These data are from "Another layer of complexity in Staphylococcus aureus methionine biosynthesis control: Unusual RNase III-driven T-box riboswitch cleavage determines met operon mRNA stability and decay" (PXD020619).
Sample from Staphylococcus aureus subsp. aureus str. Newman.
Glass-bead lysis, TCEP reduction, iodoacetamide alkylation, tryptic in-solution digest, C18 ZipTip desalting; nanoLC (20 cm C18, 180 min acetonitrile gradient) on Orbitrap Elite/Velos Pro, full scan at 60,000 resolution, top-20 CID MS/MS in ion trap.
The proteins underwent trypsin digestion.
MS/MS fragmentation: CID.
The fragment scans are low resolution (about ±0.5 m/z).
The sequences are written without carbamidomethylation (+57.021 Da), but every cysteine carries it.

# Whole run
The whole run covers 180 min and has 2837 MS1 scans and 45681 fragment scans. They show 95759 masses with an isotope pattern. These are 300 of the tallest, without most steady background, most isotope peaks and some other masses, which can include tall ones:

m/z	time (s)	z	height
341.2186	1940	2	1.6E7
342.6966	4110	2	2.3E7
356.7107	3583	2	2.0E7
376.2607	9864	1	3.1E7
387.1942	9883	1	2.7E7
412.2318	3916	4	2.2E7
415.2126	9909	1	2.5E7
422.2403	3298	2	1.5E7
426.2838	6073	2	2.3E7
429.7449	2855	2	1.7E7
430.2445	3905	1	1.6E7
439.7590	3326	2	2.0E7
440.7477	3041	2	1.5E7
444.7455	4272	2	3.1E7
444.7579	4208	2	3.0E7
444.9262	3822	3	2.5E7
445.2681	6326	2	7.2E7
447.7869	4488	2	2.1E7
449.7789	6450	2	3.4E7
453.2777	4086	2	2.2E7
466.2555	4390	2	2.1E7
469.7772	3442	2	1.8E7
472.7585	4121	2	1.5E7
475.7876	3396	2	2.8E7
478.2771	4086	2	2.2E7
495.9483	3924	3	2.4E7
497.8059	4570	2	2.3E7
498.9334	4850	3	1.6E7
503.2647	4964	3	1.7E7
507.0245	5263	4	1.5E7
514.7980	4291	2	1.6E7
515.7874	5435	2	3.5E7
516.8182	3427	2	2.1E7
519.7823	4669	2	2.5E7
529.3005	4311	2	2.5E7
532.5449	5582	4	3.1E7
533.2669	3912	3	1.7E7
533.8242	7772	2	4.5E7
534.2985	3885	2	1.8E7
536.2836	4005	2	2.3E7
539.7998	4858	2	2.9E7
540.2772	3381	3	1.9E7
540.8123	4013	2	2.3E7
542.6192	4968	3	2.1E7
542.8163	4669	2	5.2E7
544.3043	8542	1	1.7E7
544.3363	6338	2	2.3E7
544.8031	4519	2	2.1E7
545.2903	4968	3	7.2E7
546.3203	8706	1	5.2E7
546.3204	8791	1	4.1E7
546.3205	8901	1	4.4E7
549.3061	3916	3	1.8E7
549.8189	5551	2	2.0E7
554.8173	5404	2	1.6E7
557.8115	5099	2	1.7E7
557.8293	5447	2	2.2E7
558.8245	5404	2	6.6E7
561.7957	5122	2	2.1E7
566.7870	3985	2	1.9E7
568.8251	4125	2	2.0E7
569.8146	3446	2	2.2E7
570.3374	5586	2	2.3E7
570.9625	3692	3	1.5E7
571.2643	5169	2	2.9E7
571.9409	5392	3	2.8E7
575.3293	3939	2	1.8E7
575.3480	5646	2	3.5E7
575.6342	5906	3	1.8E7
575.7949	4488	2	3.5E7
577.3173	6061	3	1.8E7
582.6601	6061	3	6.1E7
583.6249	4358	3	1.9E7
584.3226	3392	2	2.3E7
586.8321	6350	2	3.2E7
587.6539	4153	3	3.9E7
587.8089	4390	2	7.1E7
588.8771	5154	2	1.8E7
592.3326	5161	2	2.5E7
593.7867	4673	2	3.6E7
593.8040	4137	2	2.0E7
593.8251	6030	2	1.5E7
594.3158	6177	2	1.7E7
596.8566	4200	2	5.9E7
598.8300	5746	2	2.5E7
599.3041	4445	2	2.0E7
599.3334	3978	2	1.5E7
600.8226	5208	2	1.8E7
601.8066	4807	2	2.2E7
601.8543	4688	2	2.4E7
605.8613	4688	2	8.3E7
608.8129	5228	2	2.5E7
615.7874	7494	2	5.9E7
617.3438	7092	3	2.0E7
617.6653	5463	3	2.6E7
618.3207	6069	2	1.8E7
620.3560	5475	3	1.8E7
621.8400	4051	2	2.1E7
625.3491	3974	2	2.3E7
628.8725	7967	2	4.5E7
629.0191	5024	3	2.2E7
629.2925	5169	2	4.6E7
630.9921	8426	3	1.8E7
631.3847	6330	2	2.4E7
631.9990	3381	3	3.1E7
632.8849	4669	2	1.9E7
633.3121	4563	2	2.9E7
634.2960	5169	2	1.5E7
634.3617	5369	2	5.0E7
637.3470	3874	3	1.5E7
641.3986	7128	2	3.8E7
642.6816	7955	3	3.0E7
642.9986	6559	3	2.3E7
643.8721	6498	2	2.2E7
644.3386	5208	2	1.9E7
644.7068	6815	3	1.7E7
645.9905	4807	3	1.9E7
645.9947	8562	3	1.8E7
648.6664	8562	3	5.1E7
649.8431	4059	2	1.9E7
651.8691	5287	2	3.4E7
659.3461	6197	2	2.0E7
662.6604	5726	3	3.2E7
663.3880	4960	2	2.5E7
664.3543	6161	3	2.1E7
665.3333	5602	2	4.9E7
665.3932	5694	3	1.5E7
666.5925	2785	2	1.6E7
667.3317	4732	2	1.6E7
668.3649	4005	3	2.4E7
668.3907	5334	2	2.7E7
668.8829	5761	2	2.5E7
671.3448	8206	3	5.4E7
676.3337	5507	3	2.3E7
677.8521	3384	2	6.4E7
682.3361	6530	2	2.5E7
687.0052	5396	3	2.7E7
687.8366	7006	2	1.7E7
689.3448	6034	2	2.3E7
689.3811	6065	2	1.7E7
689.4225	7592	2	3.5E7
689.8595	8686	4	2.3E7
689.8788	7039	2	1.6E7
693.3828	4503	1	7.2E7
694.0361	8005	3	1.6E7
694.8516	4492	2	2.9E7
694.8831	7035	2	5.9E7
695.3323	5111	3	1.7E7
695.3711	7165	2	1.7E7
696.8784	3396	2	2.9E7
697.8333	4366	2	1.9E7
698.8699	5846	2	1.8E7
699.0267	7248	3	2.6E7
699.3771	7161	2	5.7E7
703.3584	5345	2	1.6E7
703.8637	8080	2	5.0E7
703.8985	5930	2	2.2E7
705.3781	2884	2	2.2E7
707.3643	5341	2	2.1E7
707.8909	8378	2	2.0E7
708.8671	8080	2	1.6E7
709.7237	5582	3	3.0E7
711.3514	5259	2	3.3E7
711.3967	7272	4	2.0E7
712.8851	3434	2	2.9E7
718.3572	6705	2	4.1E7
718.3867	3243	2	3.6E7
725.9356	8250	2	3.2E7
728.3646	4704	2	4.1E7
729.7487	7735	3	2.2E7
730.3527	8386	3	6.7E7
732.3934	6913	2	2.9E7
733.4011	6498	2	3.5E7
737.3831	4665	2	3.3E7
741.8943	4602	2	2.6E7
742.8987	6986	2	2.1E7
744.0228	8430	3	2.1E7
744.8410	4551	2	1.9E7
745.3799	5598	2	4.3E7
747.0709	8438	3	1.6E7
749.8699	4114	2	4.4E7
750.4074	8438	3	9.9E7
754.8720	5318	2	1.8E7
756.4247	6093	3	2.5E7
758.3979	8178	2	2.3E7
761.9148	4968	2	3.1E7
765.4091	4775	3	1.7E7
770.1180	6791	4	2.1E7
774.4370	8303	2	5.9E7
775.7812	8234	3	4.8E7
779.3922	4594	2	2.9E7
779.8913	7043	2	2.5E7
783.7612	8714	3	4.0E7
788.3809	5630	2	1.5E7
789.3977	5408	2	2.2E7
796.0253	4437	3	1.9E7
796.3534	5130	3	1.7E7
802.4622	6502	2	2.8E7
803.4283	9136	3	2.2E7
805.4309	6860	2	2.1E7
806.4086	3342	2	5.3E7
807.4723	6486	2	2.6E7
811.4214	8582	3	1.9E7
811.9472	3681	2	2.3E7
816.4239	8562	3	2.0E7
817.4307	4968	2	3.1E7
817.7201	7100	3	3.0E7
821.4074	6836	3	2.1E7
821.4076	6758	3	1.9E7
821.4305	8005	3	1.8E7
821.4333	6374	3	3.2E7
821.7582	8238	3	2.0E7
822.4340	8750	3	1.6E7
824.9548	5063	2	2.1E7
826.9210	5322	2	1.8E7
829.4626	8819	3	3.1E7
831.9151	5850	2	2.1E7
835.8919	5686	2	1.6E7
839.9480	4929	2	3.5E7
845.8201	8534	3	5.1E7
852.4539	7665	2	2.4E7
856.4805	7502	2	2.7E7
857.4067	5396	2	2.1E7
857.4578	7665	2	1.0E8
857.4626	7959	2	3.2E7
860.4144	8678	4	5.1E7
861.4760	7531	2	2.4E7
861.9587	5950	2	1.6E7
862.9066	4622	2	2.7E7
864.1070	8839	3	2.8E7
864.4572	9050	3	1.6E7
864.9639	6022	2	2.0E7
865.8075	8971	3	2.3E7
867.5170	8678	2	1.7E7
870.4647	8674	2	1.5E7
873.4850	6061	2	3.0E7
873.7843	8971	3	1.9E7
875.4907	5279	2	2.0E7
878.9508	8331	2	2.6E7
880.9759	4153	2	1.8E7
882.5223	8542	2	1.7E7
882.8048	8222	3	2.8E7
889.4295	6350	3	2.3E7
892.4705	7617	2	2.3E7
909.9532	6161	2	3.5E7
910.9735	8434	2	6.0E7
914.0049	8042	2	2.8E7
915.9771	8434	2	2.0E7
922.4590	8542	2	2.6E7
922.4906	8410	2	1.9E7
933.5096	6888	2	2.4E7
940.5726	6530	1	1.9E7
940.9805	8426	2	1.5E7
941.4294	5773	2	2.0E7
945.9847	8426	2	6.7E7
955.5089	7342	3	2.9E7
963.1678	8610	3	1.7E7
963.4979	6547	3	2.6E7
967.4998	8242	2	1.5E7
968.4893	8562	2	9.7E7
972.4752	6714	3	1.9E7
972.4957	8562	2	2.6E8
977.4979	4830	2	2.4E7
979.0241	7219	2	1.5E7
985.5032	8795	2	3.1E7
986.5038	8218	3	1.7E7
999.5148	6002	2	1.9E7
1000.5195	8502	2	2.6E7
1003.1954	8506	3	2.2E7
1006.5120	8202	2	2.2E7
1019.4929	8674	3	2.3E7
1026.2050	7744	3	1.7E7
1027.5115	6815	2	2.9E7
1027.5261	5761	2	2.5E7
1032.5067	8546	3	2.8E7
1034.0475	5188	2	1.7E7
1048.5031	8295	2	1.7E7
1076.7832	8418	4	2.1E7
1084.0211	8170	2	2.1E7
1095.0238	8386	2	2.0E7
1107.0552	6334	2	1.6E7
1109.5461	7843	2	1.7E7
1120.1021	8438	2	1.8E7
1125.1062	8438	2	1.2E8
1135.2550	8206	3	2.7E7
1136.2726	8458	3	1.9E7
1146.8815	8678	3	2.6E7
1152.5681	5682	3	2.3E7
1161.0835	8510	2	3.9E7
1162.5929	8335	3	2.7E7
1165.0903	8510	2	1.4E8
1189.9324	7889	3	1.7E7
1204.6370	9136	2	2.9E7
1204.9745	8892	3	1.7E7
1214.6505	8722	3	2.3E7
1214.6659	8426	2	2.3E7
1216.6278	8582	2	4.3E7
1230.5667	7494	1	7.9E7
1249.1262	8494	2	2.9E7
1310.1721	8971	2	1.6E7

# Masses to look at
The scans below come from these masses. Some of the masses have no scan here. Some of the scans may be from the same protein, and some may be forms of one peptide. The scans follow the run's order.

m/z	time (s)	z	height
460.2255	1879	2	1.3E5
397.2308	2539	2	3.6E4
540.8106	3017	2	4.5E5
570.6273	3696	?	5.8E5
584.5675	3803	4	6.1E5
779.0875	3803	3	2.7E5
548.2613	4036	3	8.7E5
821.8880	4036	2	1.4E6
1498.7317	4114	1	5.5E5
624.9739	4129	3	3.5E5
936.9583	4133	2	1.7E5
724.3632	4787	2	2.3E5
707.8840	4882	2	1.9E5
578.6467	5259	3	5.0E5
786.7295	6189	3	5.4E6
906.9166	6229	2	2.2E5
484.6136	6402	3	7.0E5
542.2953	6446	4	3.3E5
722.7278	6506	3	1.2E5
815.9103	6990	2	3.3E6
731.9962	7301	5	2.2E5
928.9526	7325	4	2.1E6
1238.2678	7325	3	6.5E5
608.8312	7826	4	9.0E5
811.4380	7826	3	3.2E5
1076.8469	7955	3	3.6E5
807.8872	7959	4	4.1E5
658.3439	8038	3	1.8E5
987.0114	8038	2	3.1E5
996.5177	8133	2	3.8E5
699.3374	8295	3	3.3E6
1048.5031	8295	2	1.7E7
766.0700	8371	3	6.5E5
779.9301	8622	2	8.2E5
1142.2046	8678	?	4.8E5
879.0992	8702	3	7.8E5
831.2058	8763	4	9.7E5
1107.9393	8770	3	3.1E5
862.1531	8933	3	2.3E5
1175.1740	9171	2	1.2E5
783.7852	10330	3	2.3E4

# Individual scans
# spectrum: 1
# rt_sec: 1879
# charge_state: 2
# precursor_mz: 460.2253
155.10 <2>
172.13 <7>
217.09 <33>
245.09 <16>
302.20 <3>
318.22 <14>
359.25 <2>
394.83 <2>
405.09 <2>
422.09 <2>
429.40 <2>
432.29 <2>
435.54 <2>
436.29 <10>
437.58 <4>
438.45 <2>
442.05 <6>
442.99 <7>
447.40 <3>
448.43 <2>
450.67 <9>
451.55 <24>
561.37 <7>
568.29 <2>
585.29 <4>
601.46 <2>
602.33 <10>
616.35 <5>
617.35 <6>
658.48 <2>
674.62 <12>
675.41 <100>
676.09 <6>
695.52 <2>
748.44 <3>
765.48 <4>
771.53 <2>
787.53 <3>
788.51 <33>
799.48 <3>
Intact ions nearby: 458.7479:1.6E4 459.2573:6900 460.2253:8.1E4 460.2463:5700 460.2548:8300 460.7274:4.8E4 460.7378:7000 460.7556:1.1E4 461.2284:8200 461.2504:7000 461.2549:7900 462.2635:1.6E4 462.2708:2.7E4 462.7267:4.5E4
Candidates:
  MLNNEYK(+8) (99%)
Peak assignments: y1 at 155.10; a2 at 217.09; b2 at 245.09; y2 at 318.22; b3 at 359.25; y6^2 at 394.83; y3-H2O at 429.40; y3 at 447.40; parent-H2O^2 at 451.55; y4 at 561.37; b5-NH3 at 585.29; b5 at 602.33; y5 at 675.41; b6-NH3 at 748.44; b6 at 765.48; y6 at 788.51

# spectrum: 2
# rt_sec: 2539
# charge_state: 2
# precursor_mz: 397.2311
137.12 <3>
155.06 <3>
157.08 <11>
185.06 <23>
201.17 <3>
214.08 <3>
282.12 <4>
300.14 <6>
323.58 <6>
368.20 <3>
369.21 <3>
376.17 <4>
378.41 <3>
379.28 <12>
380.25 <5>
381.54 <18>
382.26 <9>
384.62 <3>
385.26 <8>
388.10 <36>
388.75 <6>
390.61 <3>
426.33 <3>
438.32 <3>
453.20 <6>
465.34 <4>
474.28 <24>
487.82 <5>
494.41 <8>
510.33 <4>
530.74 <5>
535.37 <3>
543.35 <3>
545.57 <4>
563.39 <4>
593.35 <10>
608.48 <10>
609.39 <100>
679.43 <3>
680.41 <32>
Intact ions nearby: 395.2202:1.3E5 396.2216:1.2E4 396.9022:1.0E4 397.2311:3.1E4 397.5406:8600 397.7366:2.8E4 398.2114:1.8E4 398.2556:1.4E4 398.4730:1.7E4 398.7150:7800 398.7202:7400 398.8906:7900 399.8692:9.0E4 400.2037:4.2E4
Candidates:
  LADLPEK(+8) (99%)
Peak assignments: y1-H2O at 137.12; y1 at 155.06; a2 at 157.08; b2 at 185.06; b3-H2O at 282.12; b3 at 300.14; a4 at 385.26; parent-H2O^2 at 388.10; y4 at 494.41; b5 at 510.33; y5 at 609.39; y6 at 680.41

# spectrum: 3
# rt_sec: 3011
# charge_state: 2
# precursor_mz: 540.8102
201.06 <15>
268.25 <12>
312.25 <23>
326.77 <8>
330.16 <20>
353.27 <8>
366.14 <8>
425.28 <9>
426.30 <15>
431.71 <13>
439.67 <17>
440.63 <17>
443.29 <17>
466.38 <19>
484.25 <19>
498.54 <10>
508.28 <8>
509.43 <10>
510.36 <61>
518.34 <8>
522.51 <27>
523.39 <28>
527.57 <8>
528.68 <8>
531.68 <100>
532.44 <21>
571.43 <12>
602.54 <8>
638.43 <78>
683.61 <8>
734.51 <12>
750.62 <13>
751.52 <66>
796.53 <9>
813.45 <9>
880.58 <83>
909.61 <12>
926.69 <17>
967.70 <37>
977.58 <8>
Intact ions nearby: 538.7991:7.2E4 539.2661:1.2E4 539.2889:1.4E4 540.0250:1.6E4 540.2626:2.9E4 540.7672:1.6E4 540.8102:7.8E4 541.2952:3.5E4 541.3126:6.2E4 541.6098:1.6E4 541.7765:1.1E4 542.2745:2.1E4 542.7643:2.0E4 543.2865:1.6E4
Candidates:
  LSELQNQLK(+8) (99%)
Peak assignments: b2 at 201.06; y2 at 268.25; b3-H2O at 312.25; b3 at 330.16; b4-H2O at 425.28; b4 at 443.29; y8^2 at 484.25; y4 at 510.36; parent-H2O^2 at 531.68; b5 at 571.43; y5 at 638.43; y6-NH3 at 734.51; y6 at 751.52; b7-NH3 at 796.53; b7 at 813.45; y7 at 880.58; b8-NH3 at 909.61; b8 at 926.69; y8 at 967.70

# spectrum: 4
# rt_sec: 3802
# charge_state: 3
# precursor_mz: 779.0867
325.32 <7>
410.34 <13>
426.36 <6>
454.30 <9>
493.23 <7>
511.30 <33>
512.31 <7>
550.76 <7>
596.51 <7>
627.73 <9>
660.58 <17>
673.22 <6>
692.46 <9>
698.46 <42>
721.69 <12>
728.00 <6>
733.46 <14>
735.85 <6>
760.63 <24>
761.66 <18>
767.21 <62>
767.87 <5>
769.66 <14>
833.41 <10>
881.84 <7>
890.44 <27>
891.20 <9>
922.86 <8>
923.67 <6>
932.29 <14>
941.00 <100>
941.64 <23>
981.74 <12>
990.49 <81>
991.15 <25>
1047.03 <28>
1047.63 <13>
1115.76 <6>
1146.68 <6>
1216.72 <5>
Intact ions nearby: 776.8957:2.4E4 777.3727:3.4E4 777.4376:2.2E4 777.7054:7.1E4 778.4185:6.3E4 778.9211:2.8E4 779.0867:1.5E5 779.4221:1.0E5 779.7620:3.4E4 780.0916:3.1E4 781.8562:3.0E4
Candidates:
  ELIVTNSIHLDEDR(+10)K(+8)PSNTK(+8) (90%)
Peak assignments: y9^2 at 550.76; y16^3 at 627.73; y18^3 at 698.46; b19^3 at 728.00; y12^2 at 733.46; y14^2 at 833.41; y15^2 at 890.44; y16^2 at 941.00; y17-H2O^2 at 981.74; y17^2 at 990.49; y18^2 at 1047.03

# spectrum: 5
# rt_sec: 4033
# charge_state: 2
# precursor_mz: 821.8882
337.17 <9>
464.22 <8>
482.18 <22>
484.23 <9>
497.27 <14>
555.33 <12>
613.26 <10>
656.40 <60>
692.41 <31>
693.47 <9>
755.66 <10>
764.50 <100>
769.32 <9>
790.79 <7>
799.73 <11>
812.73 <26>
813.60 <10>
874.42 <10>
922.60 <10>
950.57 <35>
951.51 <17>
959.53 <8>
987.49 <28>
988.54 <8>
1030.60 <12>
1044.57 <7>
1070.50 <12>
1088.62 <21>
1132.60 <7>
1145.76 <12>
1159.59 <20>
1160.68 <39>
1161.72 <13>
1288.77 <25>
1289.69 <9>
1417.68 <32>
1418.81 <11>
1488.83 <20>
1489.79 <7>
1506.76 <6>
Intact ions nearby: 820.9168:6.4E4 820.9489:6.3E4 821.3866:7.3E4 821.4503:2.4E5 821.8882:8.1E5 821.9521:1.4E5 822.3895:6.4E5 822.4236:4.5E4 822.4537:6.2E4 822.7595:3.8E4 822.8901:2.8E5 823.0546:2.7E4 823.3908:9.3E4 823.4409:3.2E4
Candidates:
  DTDR(+10)DNFLTAEEAK(+8) (99%)
Peak assignments: y3-H2O at 337.17; y4 at 484.23; y5 at 555.33; b5 at 613.26; y6 at 656.40; y13-H2O^2 at 755.66; y13^2 at 764.50; parent-H2O^2 at 812.73; b7 at 874.42; a8 at 959.53; b8 at 987.49; b8 iso1 at 988.54; y9 at 1030.60; b9-H2O at 1070.50; b9 at 1088.62; y10 at 1145.76; b10 at 1159.59; b11 at 1288.77; b11 iso1 at 1289.69; b12 at 1417.68; b12 iso1 at 1418.81; b13 at 1488.83; b13 iso1 at 1489.79

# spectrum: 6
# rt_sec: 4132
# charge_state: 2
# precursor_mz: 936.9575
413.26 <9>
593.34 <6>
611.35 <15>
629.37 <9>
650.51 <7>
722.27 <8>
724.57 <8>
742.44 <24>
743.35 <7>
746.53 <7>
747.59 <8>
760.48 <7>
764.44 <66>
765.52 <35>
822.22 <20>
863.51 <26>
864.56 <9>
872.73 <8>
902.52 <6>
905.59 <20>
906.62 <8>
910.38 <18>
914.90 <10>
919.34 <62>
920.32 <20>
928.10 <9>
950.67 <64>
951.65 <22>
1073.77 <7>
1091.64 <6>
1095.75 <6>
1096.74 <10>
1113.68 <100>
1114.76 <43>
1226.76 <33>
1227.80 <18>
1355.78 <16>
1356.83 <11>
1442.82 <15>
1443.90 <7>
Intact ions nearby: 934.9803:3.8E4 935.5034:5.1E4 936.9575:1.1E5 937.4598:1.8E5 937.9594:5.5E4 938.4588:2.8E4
Candidates:
  ETLSSEIYSVNQTEHK(+8) (99%)
Peak assignments: b4-H2O at 413.26; b6-H2O at 629.37; y5 at 650.51; y12^2 at 722.27; b7-H2O at 742.44; b7-H2O iso1 at 743.35; y6-H2O at 746.53; b7 at 760.48; y6 at 764.44; y6 iso1 at 765.52; y14^2 at 822.22; y7 at 863.51; y7 iso1 at 864.56; y15^2 at 872.73; b8-H2O at 905.59; b8-H2O iso1 at 906.62; parent-H2O^2 at 928.10; y8 at 950.67; y8 iso1 at 951.65; b10-H2O at 1091.64; y9-H2O at 1095.75; y9 at 1113.68; y9 iso1 at 1114.76; y10 at 1226.76; y10 iso1 at 1227.80; y11 at 1355.78; y11 iso1 at 1356.83; y12 at 1442.82; y12 iso1 at 1443.90

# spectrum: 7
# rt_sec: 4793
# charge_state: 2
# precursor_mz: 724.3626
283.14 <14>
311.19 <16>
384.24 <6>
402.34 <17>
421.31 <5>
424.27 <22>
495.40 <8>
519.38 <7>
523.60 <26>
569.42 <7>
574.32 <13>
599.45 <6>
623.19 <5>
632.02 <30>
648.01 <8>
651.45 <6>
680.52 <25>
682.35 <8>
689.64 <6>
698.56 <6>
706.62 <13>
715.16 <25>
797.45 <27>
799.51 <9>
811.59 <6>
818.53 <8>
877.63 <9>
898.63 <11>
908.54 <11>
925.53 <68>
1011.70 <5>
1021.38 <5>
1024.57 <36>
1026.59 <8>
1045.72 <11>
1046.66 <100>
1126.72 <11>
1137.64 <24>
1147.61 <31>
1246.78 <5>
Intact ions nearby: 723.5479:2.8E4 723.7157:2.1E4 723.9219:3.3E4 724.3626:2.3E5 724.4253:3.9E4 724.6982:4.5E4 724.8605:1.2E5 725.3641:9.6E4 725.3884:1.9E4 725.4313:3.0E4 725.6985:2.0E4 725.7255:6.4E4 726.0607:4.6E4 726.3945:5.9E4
Candidates:
  SNVTPMMQQYLK(+8) (80%)
  other (20%)
Peak assignments: b3-H2O at 283.14; b4-H2O at 384.24; b4 at 402.34; y9^2 at 574.32; y6 at 818.53; y8 at 1046.66; y9 at 1147.61; y10 at 1246.78

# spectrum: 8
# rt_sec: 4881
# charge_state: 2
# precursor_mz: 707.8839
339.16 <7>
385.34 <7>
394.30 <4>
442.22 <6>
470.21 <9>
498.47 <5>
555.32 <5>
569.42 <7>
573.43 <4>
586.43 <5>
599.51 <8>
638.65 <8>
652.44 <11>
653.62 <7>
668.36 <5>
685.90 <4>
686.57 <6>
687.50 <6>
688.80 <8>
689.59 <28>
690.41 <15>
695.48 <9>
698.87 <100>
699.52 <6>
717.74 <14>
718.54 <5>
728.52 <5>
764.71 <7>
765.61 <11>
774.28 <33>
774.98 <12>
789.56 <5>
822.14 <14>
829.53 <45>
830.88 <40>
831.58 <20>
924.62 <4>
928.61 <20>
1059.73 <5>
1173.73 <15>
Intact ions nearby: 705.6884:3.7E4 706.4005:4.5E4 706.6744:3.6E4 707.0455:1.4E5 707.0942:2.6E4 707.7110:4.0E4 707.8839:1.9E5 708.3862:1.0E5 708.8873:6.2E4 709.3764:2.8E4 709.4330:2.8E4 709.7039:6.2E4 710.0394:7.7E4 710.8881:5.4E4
Candidates:
  QINMVTETITVR(+10) (99%)
Peak assignments: b3-NH3 at 339.16; y3 at 385.34; b4-NH3 at 470.21; y4 at 498.47; b5-NH3 at 569.42; b5 at 586.43; y5 at 599.51; b6 at 687.50; parent-H2O^2 at 698.87; y6 at 728.52; y7 at 829.53; y8 at 928.61; y9 at 1059.73; y10 at 1173.73

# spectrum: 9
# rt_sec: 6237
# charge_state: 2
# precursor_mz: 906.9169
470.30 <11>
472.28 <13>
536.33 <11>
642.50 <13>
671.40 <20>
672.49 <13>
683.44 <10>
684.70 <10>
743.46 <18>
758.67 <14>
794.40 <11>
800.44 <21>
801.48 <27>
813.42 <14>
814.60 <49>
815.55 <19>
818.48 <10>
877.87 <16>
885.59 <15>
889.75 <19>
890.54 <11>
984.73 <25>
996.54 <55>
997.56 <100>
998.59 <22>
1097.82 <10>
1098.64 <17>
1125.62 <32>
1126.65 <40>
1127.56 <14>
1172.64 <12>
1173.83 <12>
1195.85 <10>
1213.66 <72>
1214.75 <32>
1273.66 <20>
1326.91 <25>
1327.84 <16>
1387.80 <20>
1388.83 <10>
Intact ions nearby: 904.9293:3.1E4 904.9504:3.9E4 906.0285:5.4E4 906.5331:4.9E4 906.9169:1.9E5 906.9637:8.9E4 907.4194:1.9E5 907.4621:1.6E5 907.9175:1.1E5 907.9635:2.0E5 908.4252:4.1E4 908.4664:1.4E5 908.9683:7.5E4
Candidates:
  ANLQNFEPSEFGYMR(+10) (85%)
  other (15%)
Peak assignments: y4 at 536.33; b6-NH3 at 671.40; y5 at 683.44; y6-H2O at 794.40; b7-NH3 at 800.44; y13^2 at 814.60; y8 at 996.54; y9 at 1125.62

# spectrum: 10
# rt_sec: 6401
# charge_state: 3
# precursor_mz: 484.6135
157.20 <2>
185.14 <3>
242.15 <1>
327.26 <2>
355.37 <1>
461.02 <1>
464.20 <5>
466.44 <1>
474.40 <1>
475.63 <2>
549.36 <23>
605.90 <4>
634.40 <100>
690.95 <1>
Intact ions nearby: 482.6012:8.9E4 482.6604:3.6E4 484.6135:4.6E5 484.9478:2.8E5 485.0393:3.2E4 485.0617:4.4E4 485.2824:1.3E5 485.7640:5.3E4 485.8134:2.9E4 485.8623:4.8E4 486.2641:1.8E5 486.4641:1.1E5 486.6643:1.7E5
Candidates:
  ALGIFTVSDHILR(+10) (99%)
Peak assignments: b3 at 242.15; a4 at 327.26; y8^2 at 475.63; y9^2 at 549.36; y10^2 at 605.90; y11^2 or b12^2 at 634.40

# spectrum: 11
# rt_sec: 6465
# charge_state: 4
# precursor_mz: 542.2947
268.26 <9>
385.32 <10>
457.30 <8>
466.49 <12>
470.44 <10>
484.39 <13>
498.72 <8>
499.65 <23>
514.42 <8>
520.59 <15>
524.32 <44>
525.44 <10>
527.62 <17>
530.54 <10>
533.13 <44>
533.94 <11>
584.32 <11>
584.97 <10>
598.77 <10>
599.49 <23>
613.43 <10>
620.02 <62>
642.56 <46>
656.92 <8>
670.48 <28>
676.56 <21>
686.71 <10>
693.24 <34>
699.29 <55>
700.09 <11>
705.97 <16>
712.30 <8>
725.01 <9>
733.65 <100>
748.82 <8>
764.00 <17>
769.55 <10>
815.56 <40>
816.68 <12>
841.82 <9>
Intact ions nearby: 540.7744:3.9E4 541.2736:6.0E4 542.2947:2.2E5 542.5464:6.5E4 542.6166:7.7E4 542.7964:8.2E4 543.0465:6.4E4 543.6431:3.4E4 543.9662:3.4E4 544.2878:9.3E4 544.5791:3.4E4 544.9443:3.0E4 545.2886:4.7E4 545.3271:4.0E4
Candidates:
  R(+10)PR(+10)PNVAEVMNIVGEIEGR(+10) (99%)
Peak assignments: y4 at 484.39; b9^2 at 520.59; y5 at 613.43; b17^3 at 642.56; y6 at 670.48; b12^2 at 699.29; y7 at 769.55

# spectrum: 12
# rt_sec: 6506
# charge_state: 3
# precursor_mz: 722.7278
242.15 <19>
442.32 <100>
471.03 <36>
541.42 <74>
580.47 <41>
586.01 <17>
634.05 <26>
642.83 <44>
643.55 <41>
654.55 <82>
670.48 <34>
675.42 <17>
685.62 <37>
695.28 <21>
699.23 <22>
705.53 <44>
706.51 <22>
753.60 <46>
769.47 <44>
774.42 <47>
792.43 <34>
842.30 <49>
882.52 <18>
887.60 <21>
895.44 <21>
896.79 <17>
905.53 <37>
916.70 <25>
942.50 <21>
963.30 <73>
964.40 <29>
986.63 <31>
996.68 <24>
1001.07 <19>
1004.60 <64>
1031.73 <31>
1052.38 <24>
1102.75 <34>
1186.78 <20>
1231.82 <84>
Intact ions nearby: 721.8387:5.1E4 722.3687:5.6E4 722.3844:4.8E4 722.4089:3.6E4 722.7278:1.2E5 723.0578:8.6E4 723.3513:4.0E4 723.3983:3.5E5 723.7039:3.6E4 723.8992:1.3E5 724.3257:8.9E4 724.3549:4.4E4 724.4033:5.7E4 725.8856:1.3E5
The same neutral mass as scan 11, in a different charge state. Recurring here: scan 11's b12^2, y6 and y7.
Candidates:
  R(+10)PR(+10)PNVAEVMNIVGEIEGR(+10) (70%)
  other (30%)
Peak assignments: y2 at 242.15; b8^2 at 471.03; b10^2 at 586.01; b11-H2O^2 at 634.05; b11^2 at 642.83; y6 at 670.48; b12^2 at 699.23; y7 at 769.47; b15^2 at 842.30; y8 at 882.52; b17^2 at 963.30; y9 at 996.68

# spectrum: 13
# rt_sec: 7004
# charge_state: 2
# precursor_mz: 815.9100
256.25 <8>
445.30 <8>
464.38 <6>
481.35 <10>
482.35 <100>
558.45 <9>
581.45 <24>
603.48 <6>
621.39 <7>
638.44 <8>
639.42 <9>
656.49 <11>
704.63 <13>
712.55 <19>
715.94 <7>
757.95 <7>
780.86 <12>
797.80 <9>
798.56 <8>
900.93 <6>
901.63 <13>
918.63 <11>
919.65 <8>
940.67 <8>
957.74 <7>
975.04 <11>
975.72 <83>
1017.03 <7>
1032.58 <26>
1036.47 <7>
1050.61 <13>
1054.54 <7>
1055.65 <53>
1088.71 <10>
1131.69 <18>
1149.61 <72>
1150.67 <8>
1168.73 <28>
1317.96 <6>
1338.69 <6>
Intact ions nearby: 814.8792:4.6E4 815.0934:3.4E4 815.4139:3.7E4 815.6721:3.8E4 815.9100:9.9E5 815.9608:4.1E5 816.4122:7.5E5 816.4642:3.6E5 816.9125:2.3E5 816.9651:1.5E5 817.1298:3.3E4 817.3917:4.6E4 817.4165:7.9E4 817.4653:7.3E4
Candidates:
  EYGLIDEVMVPETK(+8) (99%)
Peak assignments: y2 at 256.25; b4-H2O at 445.30; y4-H2O at 464.38; y4 at 482.35; b5-H2O at 558.45; y5 at 581.45; y6 at 712.55; b8-H2O at 901.63; y8 at 940.67; b9-H2O at 1032.58; b9 at 1050.61; y9 at 1055.65; b10-H2O at 1131.69; b10 at 1149.61; y10 at 1168.73; y12 at 1338.69

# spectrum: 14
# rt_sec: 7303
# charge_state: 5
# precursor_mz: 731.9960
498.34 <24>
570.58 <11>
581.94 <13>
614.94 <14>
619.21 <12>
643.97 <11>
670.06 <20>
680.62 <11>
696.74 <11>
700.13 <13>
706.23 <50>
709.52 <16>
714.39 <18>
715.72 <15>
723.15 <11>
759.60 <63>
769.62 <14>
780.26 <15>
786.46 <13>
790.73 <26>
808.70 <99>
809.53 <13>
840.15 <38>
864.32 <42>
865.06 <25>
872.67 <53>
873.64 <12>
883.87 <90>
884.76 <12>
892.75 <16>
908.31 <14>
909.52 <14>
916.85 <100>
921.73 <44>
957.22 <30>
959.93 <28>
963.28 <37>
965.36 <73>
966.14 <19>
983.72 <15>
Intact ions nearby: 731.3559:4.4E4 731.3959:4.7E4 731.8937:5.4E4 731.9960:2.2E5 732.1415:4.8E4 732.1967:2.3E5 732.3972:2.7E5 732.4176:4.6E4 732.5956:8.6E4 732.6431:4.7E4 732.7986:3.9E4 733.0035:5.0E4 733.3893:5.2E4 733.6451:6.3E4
Candidates:
  R(+10)FALPNAEVMIHQPLGGAQGQATEIEIAANHILK(+8) (90%)
Peak assignments: b4 at 498.34; b10^2 at 570.58; y19^3 at 643.97; y12^2 at 680.62; b6 at 709.52; b13^2 at 759.60; y24^3 at 840.15; y16^2 at 872.67; y25^3 at 883.87; y17^2 at 908.31; y26^3 at 916.85; b17^2 at 921.73; b18^2 at 957.22; y19^2 at 965.36

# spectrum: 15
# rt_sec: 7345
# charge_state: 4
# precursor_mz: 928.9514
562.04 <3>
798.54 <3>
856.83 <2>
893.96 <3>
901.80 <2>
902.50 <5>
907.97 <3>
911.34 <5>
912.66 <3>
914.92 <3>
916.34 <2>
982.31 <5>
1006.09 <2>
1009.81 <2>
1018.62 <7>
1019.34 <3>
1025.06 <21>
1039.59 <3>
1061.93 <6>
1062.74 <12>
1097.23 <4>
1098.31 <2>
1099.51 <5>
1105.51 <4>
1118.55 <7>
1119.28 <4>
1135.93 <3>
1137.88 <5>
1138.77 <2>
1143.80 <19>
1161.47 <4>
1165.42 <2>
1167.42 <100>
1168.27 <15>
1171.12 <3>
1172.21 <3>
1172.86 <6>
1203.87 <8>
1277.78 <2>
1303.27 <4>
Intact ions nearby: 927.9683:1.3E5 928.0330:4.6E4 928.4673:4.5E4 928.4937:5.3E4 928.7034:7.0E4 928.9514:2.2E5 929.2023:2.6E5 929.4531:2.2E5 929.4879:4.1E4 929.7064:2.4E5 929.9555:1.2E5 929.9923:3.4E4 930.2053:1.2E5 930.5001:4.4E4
Candidates:
  NVADQIGATTHVGNVLSSDTFYNADPTFNDAWK(+8)K(+8) (90%)
Peak assignments: y17^2 at 1018.62; y28^3 at 1025.06; y19^2 at 1118.55; y31^3 at 1143.80; y32^3 at 1167.42; y23^2 at 1303.27

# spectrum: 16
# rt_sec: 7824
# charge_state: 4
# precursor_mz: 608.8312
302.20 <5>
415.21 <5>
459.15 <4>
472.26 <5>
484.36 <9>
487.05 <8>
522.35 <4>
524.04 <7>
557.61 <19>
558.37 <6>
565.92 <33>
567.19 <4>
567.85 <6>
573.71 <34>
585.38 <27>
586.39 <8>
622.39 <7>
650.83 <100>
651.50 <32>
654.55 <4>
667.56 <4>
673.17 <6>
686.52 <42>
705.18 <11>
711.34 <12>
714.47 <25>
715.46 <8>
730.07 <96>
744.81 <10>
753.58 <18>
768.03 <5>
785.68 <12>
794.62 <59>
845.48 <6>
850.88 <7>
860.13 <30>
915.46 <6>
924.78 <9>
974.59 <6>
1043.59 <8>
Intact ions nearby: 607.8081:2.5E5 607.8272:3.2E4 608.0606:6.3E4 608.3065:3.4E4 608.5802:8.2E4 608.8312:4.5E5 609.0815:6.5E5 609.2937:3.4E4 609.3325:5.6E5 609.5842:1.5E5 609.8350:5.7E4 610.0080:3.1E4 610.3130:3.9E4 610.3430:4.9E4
Candidates:
  MGILGIEMESAGLYLNAIHAGK(+8)K(+8) (99%)
Peak assignments: b3 at 302.20; b4 at 415.21; b5 at 472.26; y9^2 at 484.36; y14^3 at 487.05; y10^2 at 565.92; y16^3 at 573.71; b6 at 585.38; y11^2 at 622.39; y12^2 at 650.83; y18^3 at 654.55; y13^2 at 686.52; y20-H2O^3 at 705.18; y20^3 at 711.34; b7 at 714.47; b7 iso1 at 715.46; y14^2 at 730.07; y15-H2O^2 at 785.68; y15^2 at 794.62; b8 at 845.48; y16^2 at 860.13; y17-H2O^2 at 915.46; y17^2 at 924.78; b9 at 974.59

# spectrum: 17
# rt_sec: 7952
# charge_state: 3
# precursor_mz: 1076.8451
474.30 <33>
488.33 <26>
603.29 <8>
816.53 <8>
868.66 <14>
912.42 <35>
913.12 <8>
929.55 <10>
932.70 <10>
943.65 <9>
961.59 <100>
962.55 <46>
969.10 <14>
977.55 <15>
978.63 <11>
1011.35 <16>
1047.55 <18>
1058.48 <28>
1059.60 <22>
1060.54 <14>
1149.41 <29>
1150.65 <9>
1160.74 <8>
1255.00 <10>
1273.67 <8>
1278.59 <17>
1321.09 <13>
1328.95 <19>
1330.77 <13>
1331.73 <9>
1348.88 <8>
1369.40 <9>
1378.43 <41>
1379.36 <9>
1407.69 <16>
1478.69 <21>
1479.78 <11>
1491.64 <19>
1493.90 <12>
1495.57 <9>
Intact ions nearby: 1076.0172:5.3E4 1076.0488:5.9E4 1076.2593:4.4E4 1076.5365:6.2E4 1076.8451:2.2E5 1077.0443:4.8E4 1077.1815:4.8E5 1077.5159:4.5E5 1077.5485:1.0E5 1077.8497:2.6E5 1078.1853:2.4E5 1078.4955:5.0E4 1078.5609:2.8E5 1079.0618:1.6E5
Candidates:
  DTDRDNFLTAEEAKEYGLIDEVMVPETK (99%)
Peak assignments: y4 at 474.30; b4 at 488.33; b5 at 603.29; b15^2 at 868.66; b8 at 977.55; y9 at 1047.55; y10 at 1160.74; y11 at 1273.67; b11 at 1278.59; b23^2 at 1328.95; y12 at 1330.77; y12 iso1 at 1331.73; b24-H2O^2 at 1369.40; b24^2 at 1378.43; b12 at 1407.69; b13 at 1478.69; b13 iso1 at 1479.78; b26^2 at 1491.64; y13 at 1493.90

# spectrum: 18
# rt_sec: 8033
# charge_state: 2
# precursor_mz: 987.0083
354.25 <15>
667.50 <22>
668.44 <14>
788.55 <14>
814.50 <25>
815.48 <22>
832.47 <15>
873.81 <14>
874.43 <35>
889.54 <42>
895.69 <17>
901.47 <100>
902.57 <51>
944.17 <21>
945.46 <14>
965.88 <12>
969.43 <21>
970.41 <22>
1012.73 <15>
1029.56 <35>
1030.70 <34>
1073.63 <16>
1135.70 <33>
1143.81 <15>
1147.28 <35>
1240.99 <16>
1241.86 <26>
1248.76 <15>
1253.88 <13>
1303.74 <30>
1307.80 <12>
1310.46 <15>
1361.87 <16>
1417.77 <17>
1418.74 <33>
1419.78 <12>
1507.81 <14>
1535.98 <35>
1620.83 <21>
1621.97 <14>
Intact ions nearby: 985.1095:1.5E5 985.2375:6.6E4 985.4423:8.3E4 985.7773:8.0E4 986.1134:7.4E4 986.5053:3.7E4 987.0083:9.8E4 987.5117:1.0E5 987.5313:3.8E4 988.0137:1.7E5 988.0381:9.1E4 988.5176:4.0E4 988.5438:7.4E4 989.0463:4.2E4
Candidates:
  IISELDCLQSFAEIAQK(+8) (90%)
Peak assignments: y3 at 354.25; y6 at 667.50; y7 at 814.50; y15^2 at 873.81; y8 at 901.47; y8 iso1 at 902.57; y9 at 1029.56; y12 at 1417.77

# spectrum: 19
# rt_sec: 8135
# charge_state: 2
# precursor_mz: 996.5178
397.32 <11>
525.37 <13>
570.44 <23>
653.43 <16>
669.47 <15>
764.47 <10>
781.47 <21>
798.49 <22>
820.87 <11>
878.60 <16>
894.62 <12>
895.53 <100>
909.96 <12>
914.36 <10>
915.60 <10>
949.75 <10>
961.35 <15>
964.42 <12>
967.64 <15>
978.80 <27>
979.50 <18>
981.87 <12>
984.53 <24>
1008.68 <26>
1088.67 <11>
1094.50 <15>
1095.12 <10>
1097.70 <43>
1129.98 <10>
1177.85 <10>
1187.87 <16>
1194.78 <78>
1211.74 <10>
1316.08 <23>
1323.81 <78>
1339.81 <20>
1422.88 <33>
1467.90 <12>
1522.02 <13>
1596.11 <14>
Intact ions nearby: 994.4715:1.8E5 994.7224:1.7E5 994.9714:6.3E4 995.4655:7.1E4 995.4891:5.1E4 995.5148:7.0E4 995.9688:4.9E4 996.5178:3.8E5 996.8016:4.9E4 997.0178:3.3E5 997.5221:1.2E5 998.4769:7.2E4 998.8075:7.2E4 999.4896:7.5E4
Candidates:
  NIDQVVEWLNQQQIEK(+8) (99%)
Peak assignments: y3 at 397.32; y4 at 525.37; b5 at 570.44; y5 at 653.43; b6 at 669.47; y6-NH3 at 764.47; b7-NH3 or y6 at 781.47; b7 at 798.49; y7-NH3 at 878.60; y7 at 895.53; b8-NH3 at 967.64; b8 at 984.53; y8 at 1008.68; b9 at 1097.70; y9 at 1194.78; b10 at 1211.74; y10 at 1323.81; b11 at 1339.81; y11 at 1422.88; b12 at 1467.90; y12 at 1522.02

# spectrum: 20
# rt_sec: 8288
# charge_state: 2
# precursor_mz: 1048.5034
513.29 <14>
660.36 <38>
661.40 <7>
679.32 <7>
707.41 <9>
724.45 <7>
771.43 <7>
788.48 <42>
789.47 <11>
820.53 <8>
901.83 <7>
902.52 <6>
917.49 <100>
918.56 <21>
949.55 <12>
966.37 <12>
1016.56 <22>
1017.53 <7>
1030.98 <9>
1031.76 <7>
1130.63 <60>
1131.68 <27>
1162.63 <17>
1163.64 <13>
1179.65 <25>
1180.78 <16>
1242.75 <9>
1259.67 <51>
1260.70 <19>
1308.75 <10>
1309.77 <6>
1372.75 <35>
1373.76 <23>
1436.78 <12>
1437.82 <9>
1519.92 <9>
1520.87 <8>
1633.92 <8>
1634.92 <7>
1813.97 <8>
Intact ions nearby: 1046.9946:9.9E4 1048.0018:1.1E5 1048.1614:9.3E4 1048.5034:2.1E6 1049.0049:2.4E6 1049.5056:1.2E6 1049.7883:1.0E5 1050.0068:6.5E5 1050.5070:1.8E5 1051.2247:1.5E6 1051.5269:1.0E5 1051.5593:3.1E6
Candidates:
  YIADNFLENVEQFNDVR(+10) (99%)
Peak assignments: y4 at 513.29; y5 at 660.36; y5 iso1 at 661.40; b6-NH3 at 707.41; b6 at 724.45; y6-NH3 at 771.43; y6 at 788.48; y6 iso1 at 789.47; b7-NH3 at 820.53; y7 at 917.49; y7 iso1 at 918.56; b8-NH3 at 949.55; y8 at 1016.56; y8 iso1 at 1017.53; y9 at 1130.63; y9 iso1 at 1131.68; b10-NH3 at 1162.63; b10-NH3 iso1 at 1163.64; b10 at 1179.65; b10 iso1 at 1180.78; y10 at 1259.67; y10 iso1 at 1260.70; b11 at 1308.75; b11 iso1 at 1309.77; y11 at 1372.75; y11 iso1 at 1373.76; b12 at 1436.78; b12 iso1 at 1437.82; y12 at 1519.92; y12 iso1 at 1520.87; y13 at 1633.92; y13 iso1 at 1634.92

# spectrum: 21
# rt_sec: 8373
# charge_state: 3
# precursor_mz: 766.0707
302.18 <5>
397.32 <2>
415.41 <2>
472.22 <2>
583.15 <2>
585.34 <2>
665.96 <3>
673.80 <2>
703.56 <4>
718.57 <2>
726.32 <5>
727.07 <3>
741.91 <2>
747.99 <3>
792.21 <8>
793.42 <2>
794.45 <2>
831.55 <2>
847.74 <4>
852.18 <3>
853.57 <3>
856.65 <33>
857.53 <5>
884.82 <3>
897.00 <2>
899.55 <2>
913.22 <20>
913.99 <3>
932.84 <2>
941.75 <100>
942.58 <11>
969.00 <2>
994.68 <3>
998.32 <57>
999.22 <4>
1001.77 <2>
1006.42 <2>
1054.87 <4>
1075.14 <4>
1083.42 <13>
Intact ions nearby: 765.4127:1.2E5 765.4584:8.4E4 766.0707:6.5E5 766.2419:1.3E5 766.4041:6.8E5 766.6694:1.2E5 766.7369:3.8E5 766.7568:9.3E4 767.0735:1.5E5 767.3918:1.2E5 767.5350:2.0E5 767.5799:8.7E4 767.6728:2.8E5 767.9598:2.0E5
Compared with scan 16, this peptide measures about 136.11 Da lighter. Recurring here: scan 16's b3, b5 and b6. Moved by the same mass, divided by the ion's charge: that scan's y15^2 to 726.32 (y14^2 here), y16^2 to 792.21 (y15^2 here), y17^2 to 856.65 (y16^2 here).
Candidates:
  MGILGIEMESAGLYLNAIHAGK(+8) (99%)
Peak assignments: b3 at 302.18; b5 at 472.22; b6 at 585.34; y20^3 at 703.56; y14^2 at 726.32; y15^2 at 792.21; y16^2 at 856.65; y17^2 at 913.22; y18^2 at 941.75; y9 at 994.68; y19^2 at 998.32; y20^2 at 1054.87; y21^2 at 1083.42

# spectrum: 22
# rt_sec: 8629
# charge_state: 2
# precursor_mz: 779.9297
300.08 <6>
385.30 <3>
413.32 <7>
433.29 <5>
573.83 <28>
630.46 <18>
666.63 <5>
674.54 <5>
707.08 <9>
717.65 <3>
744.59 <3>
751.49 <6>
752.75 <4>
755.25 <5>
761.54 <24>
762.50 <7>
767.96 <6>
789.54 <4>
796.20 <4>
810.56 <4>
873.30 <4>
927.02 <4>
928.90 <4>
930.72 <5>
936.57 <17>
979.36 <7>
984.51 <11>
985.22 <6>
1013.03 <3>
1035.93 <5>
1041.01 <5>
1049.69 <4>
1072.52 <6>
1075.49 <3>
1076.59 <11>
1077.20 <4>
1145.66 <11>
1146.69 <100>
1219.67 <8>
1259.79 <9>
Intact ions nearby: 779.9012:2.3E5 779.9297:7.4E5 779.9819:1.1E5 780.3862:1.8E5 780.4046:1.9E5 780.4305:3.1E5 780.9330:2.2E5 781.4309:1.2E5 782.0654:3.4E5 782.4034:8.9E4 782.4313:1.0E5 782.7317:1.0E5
Candidates:
  EAVLPIFDQIFTR(+10) (99%)
Peak assignments: b3 at 300.08; a4 at 385.30; b4 at 413.32; y3 at 433.29; y9^2 at 573.83; y10^2 at 630.46; y5 at 674.54; y6 at 789.54; y7 at 936.57; y8 at 1049.69; y9 at 1146.69; y10 at 1259.79

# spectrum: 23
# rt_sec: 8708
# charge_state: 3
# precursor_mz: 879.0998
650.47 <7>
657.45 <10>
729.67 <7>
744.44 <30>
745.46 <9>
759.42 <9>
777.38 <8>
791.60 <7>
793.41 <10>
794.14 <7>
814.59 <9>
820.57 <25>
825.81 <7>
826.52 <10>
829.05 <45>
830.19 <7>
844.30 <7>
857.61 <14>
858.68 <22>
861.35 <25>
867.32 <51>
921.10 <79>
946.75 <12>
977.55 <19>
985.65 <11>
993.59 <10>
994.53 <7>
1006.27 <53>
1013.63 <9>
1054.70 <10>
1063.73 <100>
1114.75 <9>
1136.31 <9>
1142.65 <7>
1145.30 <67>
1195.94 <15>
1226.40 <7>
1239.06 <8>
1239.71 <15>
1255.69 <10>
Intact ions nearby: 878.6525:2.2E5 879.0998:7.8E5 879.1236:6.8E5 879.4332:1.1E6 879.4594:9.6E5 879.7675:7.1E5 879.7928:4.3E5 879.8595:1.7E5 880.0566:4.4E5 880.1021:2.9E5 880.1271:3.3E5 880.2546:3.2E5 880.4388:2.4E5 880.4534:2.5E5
Candidates:
  GTSTYDGLALAQAMIEYVAETSHAK(+8) (99%)
Peak assignments: y13^2 at 729.67; b8-H2O at 777.38; y14^2 at 793.41; y23^3 at 826.52; y15^2 at 829.05; y17^2 at 921.10; y18^2 at 977.55; y19^2 at 1006.27; y9 at 1013.63; y20-H2O^2 at 1054.70; y20^2 at 1063.73; y10 at 1142.65; y21^2 at 1145.30; y22^2 at 1195.94; y23^2 at 1239.06; y11 at 1255.69

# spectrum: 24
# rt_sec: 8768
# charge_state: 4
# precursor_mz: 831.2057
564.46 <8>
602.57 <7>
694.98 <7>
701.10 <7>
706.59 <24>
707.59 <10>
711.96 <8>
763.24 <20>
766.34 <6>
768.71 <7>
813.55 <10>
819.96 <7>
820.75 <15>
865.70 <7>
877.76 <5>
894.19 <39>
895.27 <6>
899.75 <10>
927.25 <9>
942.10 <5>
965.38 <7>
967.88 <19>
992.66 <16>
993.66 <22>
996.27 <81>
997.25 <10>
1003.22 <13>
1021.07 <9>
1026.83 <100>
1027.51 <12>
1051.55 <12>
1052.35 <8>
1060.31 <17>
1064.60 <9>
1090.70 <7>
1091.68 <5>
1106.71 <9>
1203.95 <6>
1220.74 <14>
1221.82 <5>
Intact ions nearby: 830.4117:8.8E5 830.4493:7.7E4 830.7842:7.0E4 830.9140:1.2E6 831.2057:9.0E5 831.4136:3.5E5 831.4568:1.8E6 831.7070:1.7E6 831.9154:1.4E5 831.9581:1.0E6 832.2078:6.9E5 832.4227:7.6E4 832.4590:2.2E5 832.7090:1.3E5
Candidates:
  MIALDLHAPQIQGFFDIPIDHLMGVPILAK(+8) (90%)
Peak assignments: b11^2 at 602.57; b13^2 at 694.98; y13^2 at 706.59; y14^2 at 763.24; y22^3 at 819.96; y15^2 at 820.75; b8 at 865.70; y16^2 at 894.19; b16^2 at 899.75; y26^3 at 965.38; y17^2 at 967.88; y18^2 at 996.27; y27^3 at 1003.22; y28^3 at 1026.83; y19^2 at 1060.31; y29^3 at 1064.60; b10 at 1090.70; b10 iso1 at 1091.68

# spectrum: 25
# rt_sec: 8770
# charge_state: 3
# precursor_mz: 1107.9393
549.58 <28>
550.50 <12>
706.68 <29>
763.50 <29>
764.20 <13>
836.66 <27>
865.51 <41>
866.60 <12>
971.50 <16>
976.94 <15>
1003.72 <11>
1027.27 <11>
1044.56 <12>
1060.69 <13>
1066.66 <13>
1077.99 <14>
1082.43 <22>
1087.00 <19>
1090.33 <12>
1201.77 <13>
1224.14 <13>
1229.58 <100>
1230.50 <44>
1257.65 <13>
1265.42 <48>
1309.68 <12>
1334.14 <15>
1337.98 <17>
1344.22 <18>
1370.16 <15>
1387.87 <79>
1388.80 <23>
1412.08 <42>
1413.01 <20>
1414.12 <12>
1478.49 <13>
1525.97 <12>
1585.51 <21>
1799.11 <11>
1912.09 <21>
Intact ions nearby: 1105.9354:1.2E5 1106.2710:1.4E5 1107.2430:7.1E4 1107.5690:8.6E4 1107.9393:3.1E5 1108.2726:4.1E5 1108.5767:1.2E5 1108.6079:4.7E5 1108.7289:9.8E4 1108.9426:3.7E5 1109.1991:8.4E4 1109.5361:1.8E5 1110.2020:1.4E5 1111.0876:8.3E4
Candidates:
  MIALDLHAPQIQGFFDIPIDHLMGVPILAK(+8) (90%)
Peak assignments: y5 at 549.58; y5 iso1 at 550.50; y13^2 at 706.68; y8 at 836.66; b8 at 865.51; b8 iso1 at 866.60; y10 at 1087.00; y11 at 1201.77; y22^2 at 1229.58; b24^2 at 1337.98; y13 at 1412.08; y13 iso1 at 1413.01

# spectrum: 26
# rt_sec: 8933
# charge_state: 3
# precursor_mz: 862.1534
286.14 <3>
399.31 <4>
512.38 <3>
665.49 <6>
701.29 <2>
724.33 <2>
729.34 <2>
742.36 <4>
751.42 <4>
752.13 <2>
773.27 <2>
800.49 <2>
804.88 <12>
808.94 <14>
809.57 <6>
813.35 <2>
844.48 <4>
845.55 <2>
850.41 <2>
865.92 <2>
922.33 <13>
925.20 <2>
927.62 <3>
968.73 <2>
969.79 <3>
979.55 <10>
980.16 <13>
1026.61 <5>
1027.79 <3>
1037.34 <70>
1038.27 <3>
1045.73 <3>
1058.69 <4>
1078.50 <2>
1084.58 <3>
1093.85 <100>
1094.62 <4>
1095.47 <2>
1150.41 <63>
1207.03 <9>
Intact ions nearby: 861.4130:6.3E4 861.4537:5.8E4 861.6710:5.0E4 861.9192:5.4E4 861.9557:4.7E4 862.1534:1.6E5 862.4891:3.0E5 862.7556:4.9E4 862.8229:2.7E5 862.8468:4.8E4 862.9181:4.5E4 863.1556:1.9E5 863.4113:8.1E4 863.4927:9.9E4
Candidates:
  TAIIIDDIIDTAGTITLAAQALKDK (99%)
Peak assignments: b3 at 286.14; b4 at 399.31; b5 at 512.38; y13^2 at 665.49; b7-H2O at 724.33; b7 at 742.36; y15^2 at 751.42; y23^3 at 804.88; y16^2 at 808.94; y8 at 844.48; y8 iso1 at 845.55; y18^2 at 922.33; y19^2 at 979.55; y20^2 at 1037.34; y10 at 1058.69; y21-H2O^2 at 1084.58; y21^2 at 1093.85; y22^2 at 1150.41; y23^2 at 1207.03

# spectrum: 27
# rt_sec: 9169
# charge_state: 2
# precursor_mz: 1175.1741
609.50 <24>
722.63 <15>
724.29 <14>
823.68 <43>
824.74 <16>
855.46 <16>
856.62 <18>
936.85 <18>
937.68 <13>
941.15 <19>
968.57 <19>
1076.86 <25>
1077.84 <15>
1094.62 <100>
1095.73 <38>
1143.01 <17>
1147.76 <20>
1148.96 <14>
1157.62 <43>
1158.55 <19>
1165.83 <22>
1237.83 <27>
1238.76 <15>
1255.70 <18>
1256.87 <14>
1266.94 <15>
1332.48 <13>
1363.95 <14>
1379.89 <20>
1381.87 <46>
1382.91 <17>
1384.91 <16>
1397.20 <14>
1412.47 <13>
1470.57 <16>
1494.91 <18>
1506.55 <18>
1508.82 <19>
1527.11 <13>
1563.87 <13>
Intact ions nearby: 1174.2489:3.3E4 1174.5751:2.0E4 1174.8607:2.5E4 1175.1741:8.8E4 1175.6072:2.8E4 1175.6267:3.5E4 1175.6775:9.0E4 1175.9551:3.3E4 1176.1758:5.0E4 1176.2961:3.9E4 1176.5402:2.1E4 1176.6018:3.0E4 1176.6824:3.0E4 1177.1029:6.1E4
Candidates:
  TAIIIDDIIDTAGTITLAAQALK(+8) (90%)
Peak assignments: y6 at 609.50; y7 at 722.63; b7-H2O at 724.29; y8 at 823.68; y8 iso1 at 824.74; b8 at 855.46; y9 at 936.85; y9 iso1 at 937.68; b9 at 968.57; y11 at 1094.62; y11 iso1 at 1095.73; y12-H2O at 1147.76; y12-H2O iso1 at 1148.96; y12 at 1165.83; b12-H2O at 1237.83; b12-H2O iso1 at 1238.76; b12 at 1255.70; b12 iso1 at 1256.87; y13 at 1266.94; y14 at 1381.87; y14 iso1 at 1382.91; y15 at 1494.91; b15-H2O at 1508.82; b15 at 1527.11

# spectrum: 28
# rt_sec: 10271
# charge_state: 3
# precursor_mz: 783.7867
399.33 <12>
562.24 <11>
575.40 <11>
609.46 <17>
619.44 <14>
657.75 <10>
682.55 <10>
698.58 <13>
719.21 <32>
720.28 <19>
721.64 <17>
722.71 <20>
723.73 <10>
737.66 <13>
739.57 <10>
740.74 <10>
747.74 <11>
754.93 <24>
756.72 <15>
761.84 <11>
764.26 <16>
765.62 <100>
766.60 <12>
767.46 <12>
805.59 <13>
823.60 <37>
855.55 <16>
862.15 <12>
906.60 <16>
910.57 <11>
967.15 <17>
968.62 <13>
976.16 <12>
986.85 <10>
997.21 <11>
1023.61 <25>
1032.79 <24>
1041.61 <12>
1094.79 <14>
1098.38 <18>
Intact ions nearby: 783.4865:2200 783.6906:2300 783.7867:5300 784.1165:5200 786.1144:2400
The same neutral mass as scan 27, in a different charge state, but 18 min later. The peaks in common include that scan's b8, b9, y6, y8 and y11.
Candidates:
  TAIIIDDIIDTAGTITLAAQALK(+8) (90%)
Peak assignments: b4 at 399.33; y6 at 609.46; b12-H2O^2 at 619.44; b14-H2O^2 at 698.58; b15^2 at 764.26; y8-H2O or b16-H2O^2 at 805.59; y8 at 823.60; b8 at 855.55; y17^2 or b17-H2O^2 at 862.15; b18^2 at 906.60; b9 at 968.62; y19^2 at 976.16; b20-H2O^2 at 997.21; y20^2 or b21-H2O^2 at 1032.79; b21^2 at 1041.61; y11 at 1094.79; b22^2 at 1098.38

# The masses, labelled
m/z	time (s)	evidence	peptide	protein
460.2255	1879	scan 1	MLNNEYK(+8)	prs
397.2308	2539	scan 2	LADLPEK(+8)	mutS
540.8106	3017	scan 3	LSELQNQLK(+8)	mutS
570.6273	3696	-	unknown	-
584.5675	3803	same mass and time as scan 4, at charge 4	ELIVTNSIHLDEDR(+10)K(+8)PSNTK(+8)	prs
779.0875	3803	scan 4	ELIVTNSIHLDEDR(+10)K(+8)PSNTK(+8)	prs
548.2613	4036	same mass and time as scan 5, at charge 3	DTDR(+10)DNFLTAEEAK(+8)	clpP
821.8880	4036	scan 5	DTDR(+10)DNFLTAEEAK(+8)	clpP
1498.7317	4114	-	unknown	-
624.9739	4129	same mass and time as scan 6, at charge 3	ETLSSEIYSVNQTEHK(+8)	mutS
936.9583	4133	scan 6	ETLSSEIYSVNQTEHK(+8)	mutS
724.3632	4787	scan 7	SNVTPMMQQYLK(+8) (uncertain)	mutS, if the peptide is right
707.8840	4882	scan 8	QINMVTETITVR(+10)	mutS
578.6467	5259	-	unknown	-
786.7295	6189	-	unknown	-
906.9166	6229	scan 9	ANLQNFEPSEFGYMR(+10)	mutS
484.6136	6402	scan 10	ALGIFTVSDHILR(+10)	deoD
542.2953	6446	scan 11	R(+10)PR(+10)PNVAEVMNIVGEIEGR(+10)	prs
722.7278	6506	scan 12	R(+10)PR(+10)PNVAEVMNIVGEIEGR(+10) (uncertain)	prs, if the peptide is right
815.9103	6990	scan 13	EYGLIDEVMVPETK(+8)	clpP
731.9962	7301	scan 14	R(+10)FALPNAEVMIHQPLGGAQGQATEIEIAANHILK(+8)	clpP
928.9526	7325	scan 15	NVADQIGATTHVGNVLSSDTFYNADPTFNDAWK(+8)K(+8)	deoD
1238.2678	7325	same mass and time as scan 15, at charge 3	NVADQIGATTHVGNVLSSDTFYNADPTFNDAWK(+8)K(+8)	deoD
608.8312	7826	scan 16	MGILGIEMESAGLYLNAIHAGK(+8)K(+8)	deoD
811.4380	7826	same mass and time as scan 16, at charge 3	MGILGIEMESAGLYLNAIHAGK(+8)K(+8)	deoD
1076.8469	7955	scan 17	DTDRDNFLTAEEAKEYGLIDEVMVPETK	clpP
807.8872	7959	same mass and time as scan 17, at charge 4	DTDRDNFLTAEEAKEYGLIDEVMVPETK	clpP
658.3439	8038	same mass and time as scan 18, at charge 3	IISELDCLQSFAEIAQK(+8)	mutS
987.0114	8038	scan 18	IISELDCLQSFAEIAQK(+8)	mutS
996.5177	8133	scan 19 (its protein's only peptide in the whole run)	NIDQVVEWLNQQQIEK(+8)	coaW (rests on one peptide)
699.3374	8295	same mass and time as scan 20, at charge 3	YIADNFLENVEQFNDVR(+10)	deoD
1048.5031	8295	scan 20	YIADNFLENVEQFNDVR(+10)	deoD
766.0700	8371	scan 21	MGILGIEMESAGLYLNAIHAGK(+8)	deoD
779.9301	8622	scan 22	EAVLPIFDQIFTR(+10)	mutS
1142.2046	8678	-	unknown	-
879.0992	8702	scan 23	GTSTYDGLALAQAMIEYVAETSHAK(+8)	mutS
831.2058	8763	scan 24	MIALDLHAPQIQGFFDIPIDHLMGVPILAK(+8)	prs
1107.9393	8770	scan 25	MIALDLHAPQIQGFFDIPIDHLMGVPILAK(+8)	prs
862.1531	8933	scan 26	TAIIIDDIIDTAGTITLAAQALKDK	prs
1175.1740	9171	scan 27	TAIIIDDIIDTAGTITLAAQALK(+8)	prs
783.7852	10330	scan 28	TAIIIDDIIDTAGTITLAAQALK(+8)	prs

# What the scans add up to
- Scans 1, 4, 11, 24, 25, 26, 27 and 28: 6 peptides of Ribose-phosphate pyrophosphokinase (prs, P65236). These scans cover residues 1-7, 131-160, 204-247 and 276-295 of its 321 residues. Scan 12 may belong here too.
- Scans 2, 3, 6, 8, 9, 18, 22 and 23: 8 peptides of DNA mismatch repair protein MutS (mutS, A6QGJ4). These scans cover residues 185-212, 464-478, 535-551, 632-644, 686-710, 766-772 and 864-872 of its 872 residues. Scan 7 may belong here too.
- Scans 5, 13, 14 and 17: 4 peptides of ATP-dependent Clp protease proteolytic subunit (clpP, A6QF76). These scans cover residues 112-145 and 168-195 of its 195 residues.
- Scans 10, 15, 16, 20 and 21: 5 peptides of Purine nucleoside phosphorylase DeoD-type (deoD, A0A0H3K9T7). These scans cover residues 30-46 and 142-211 of its 236 residues.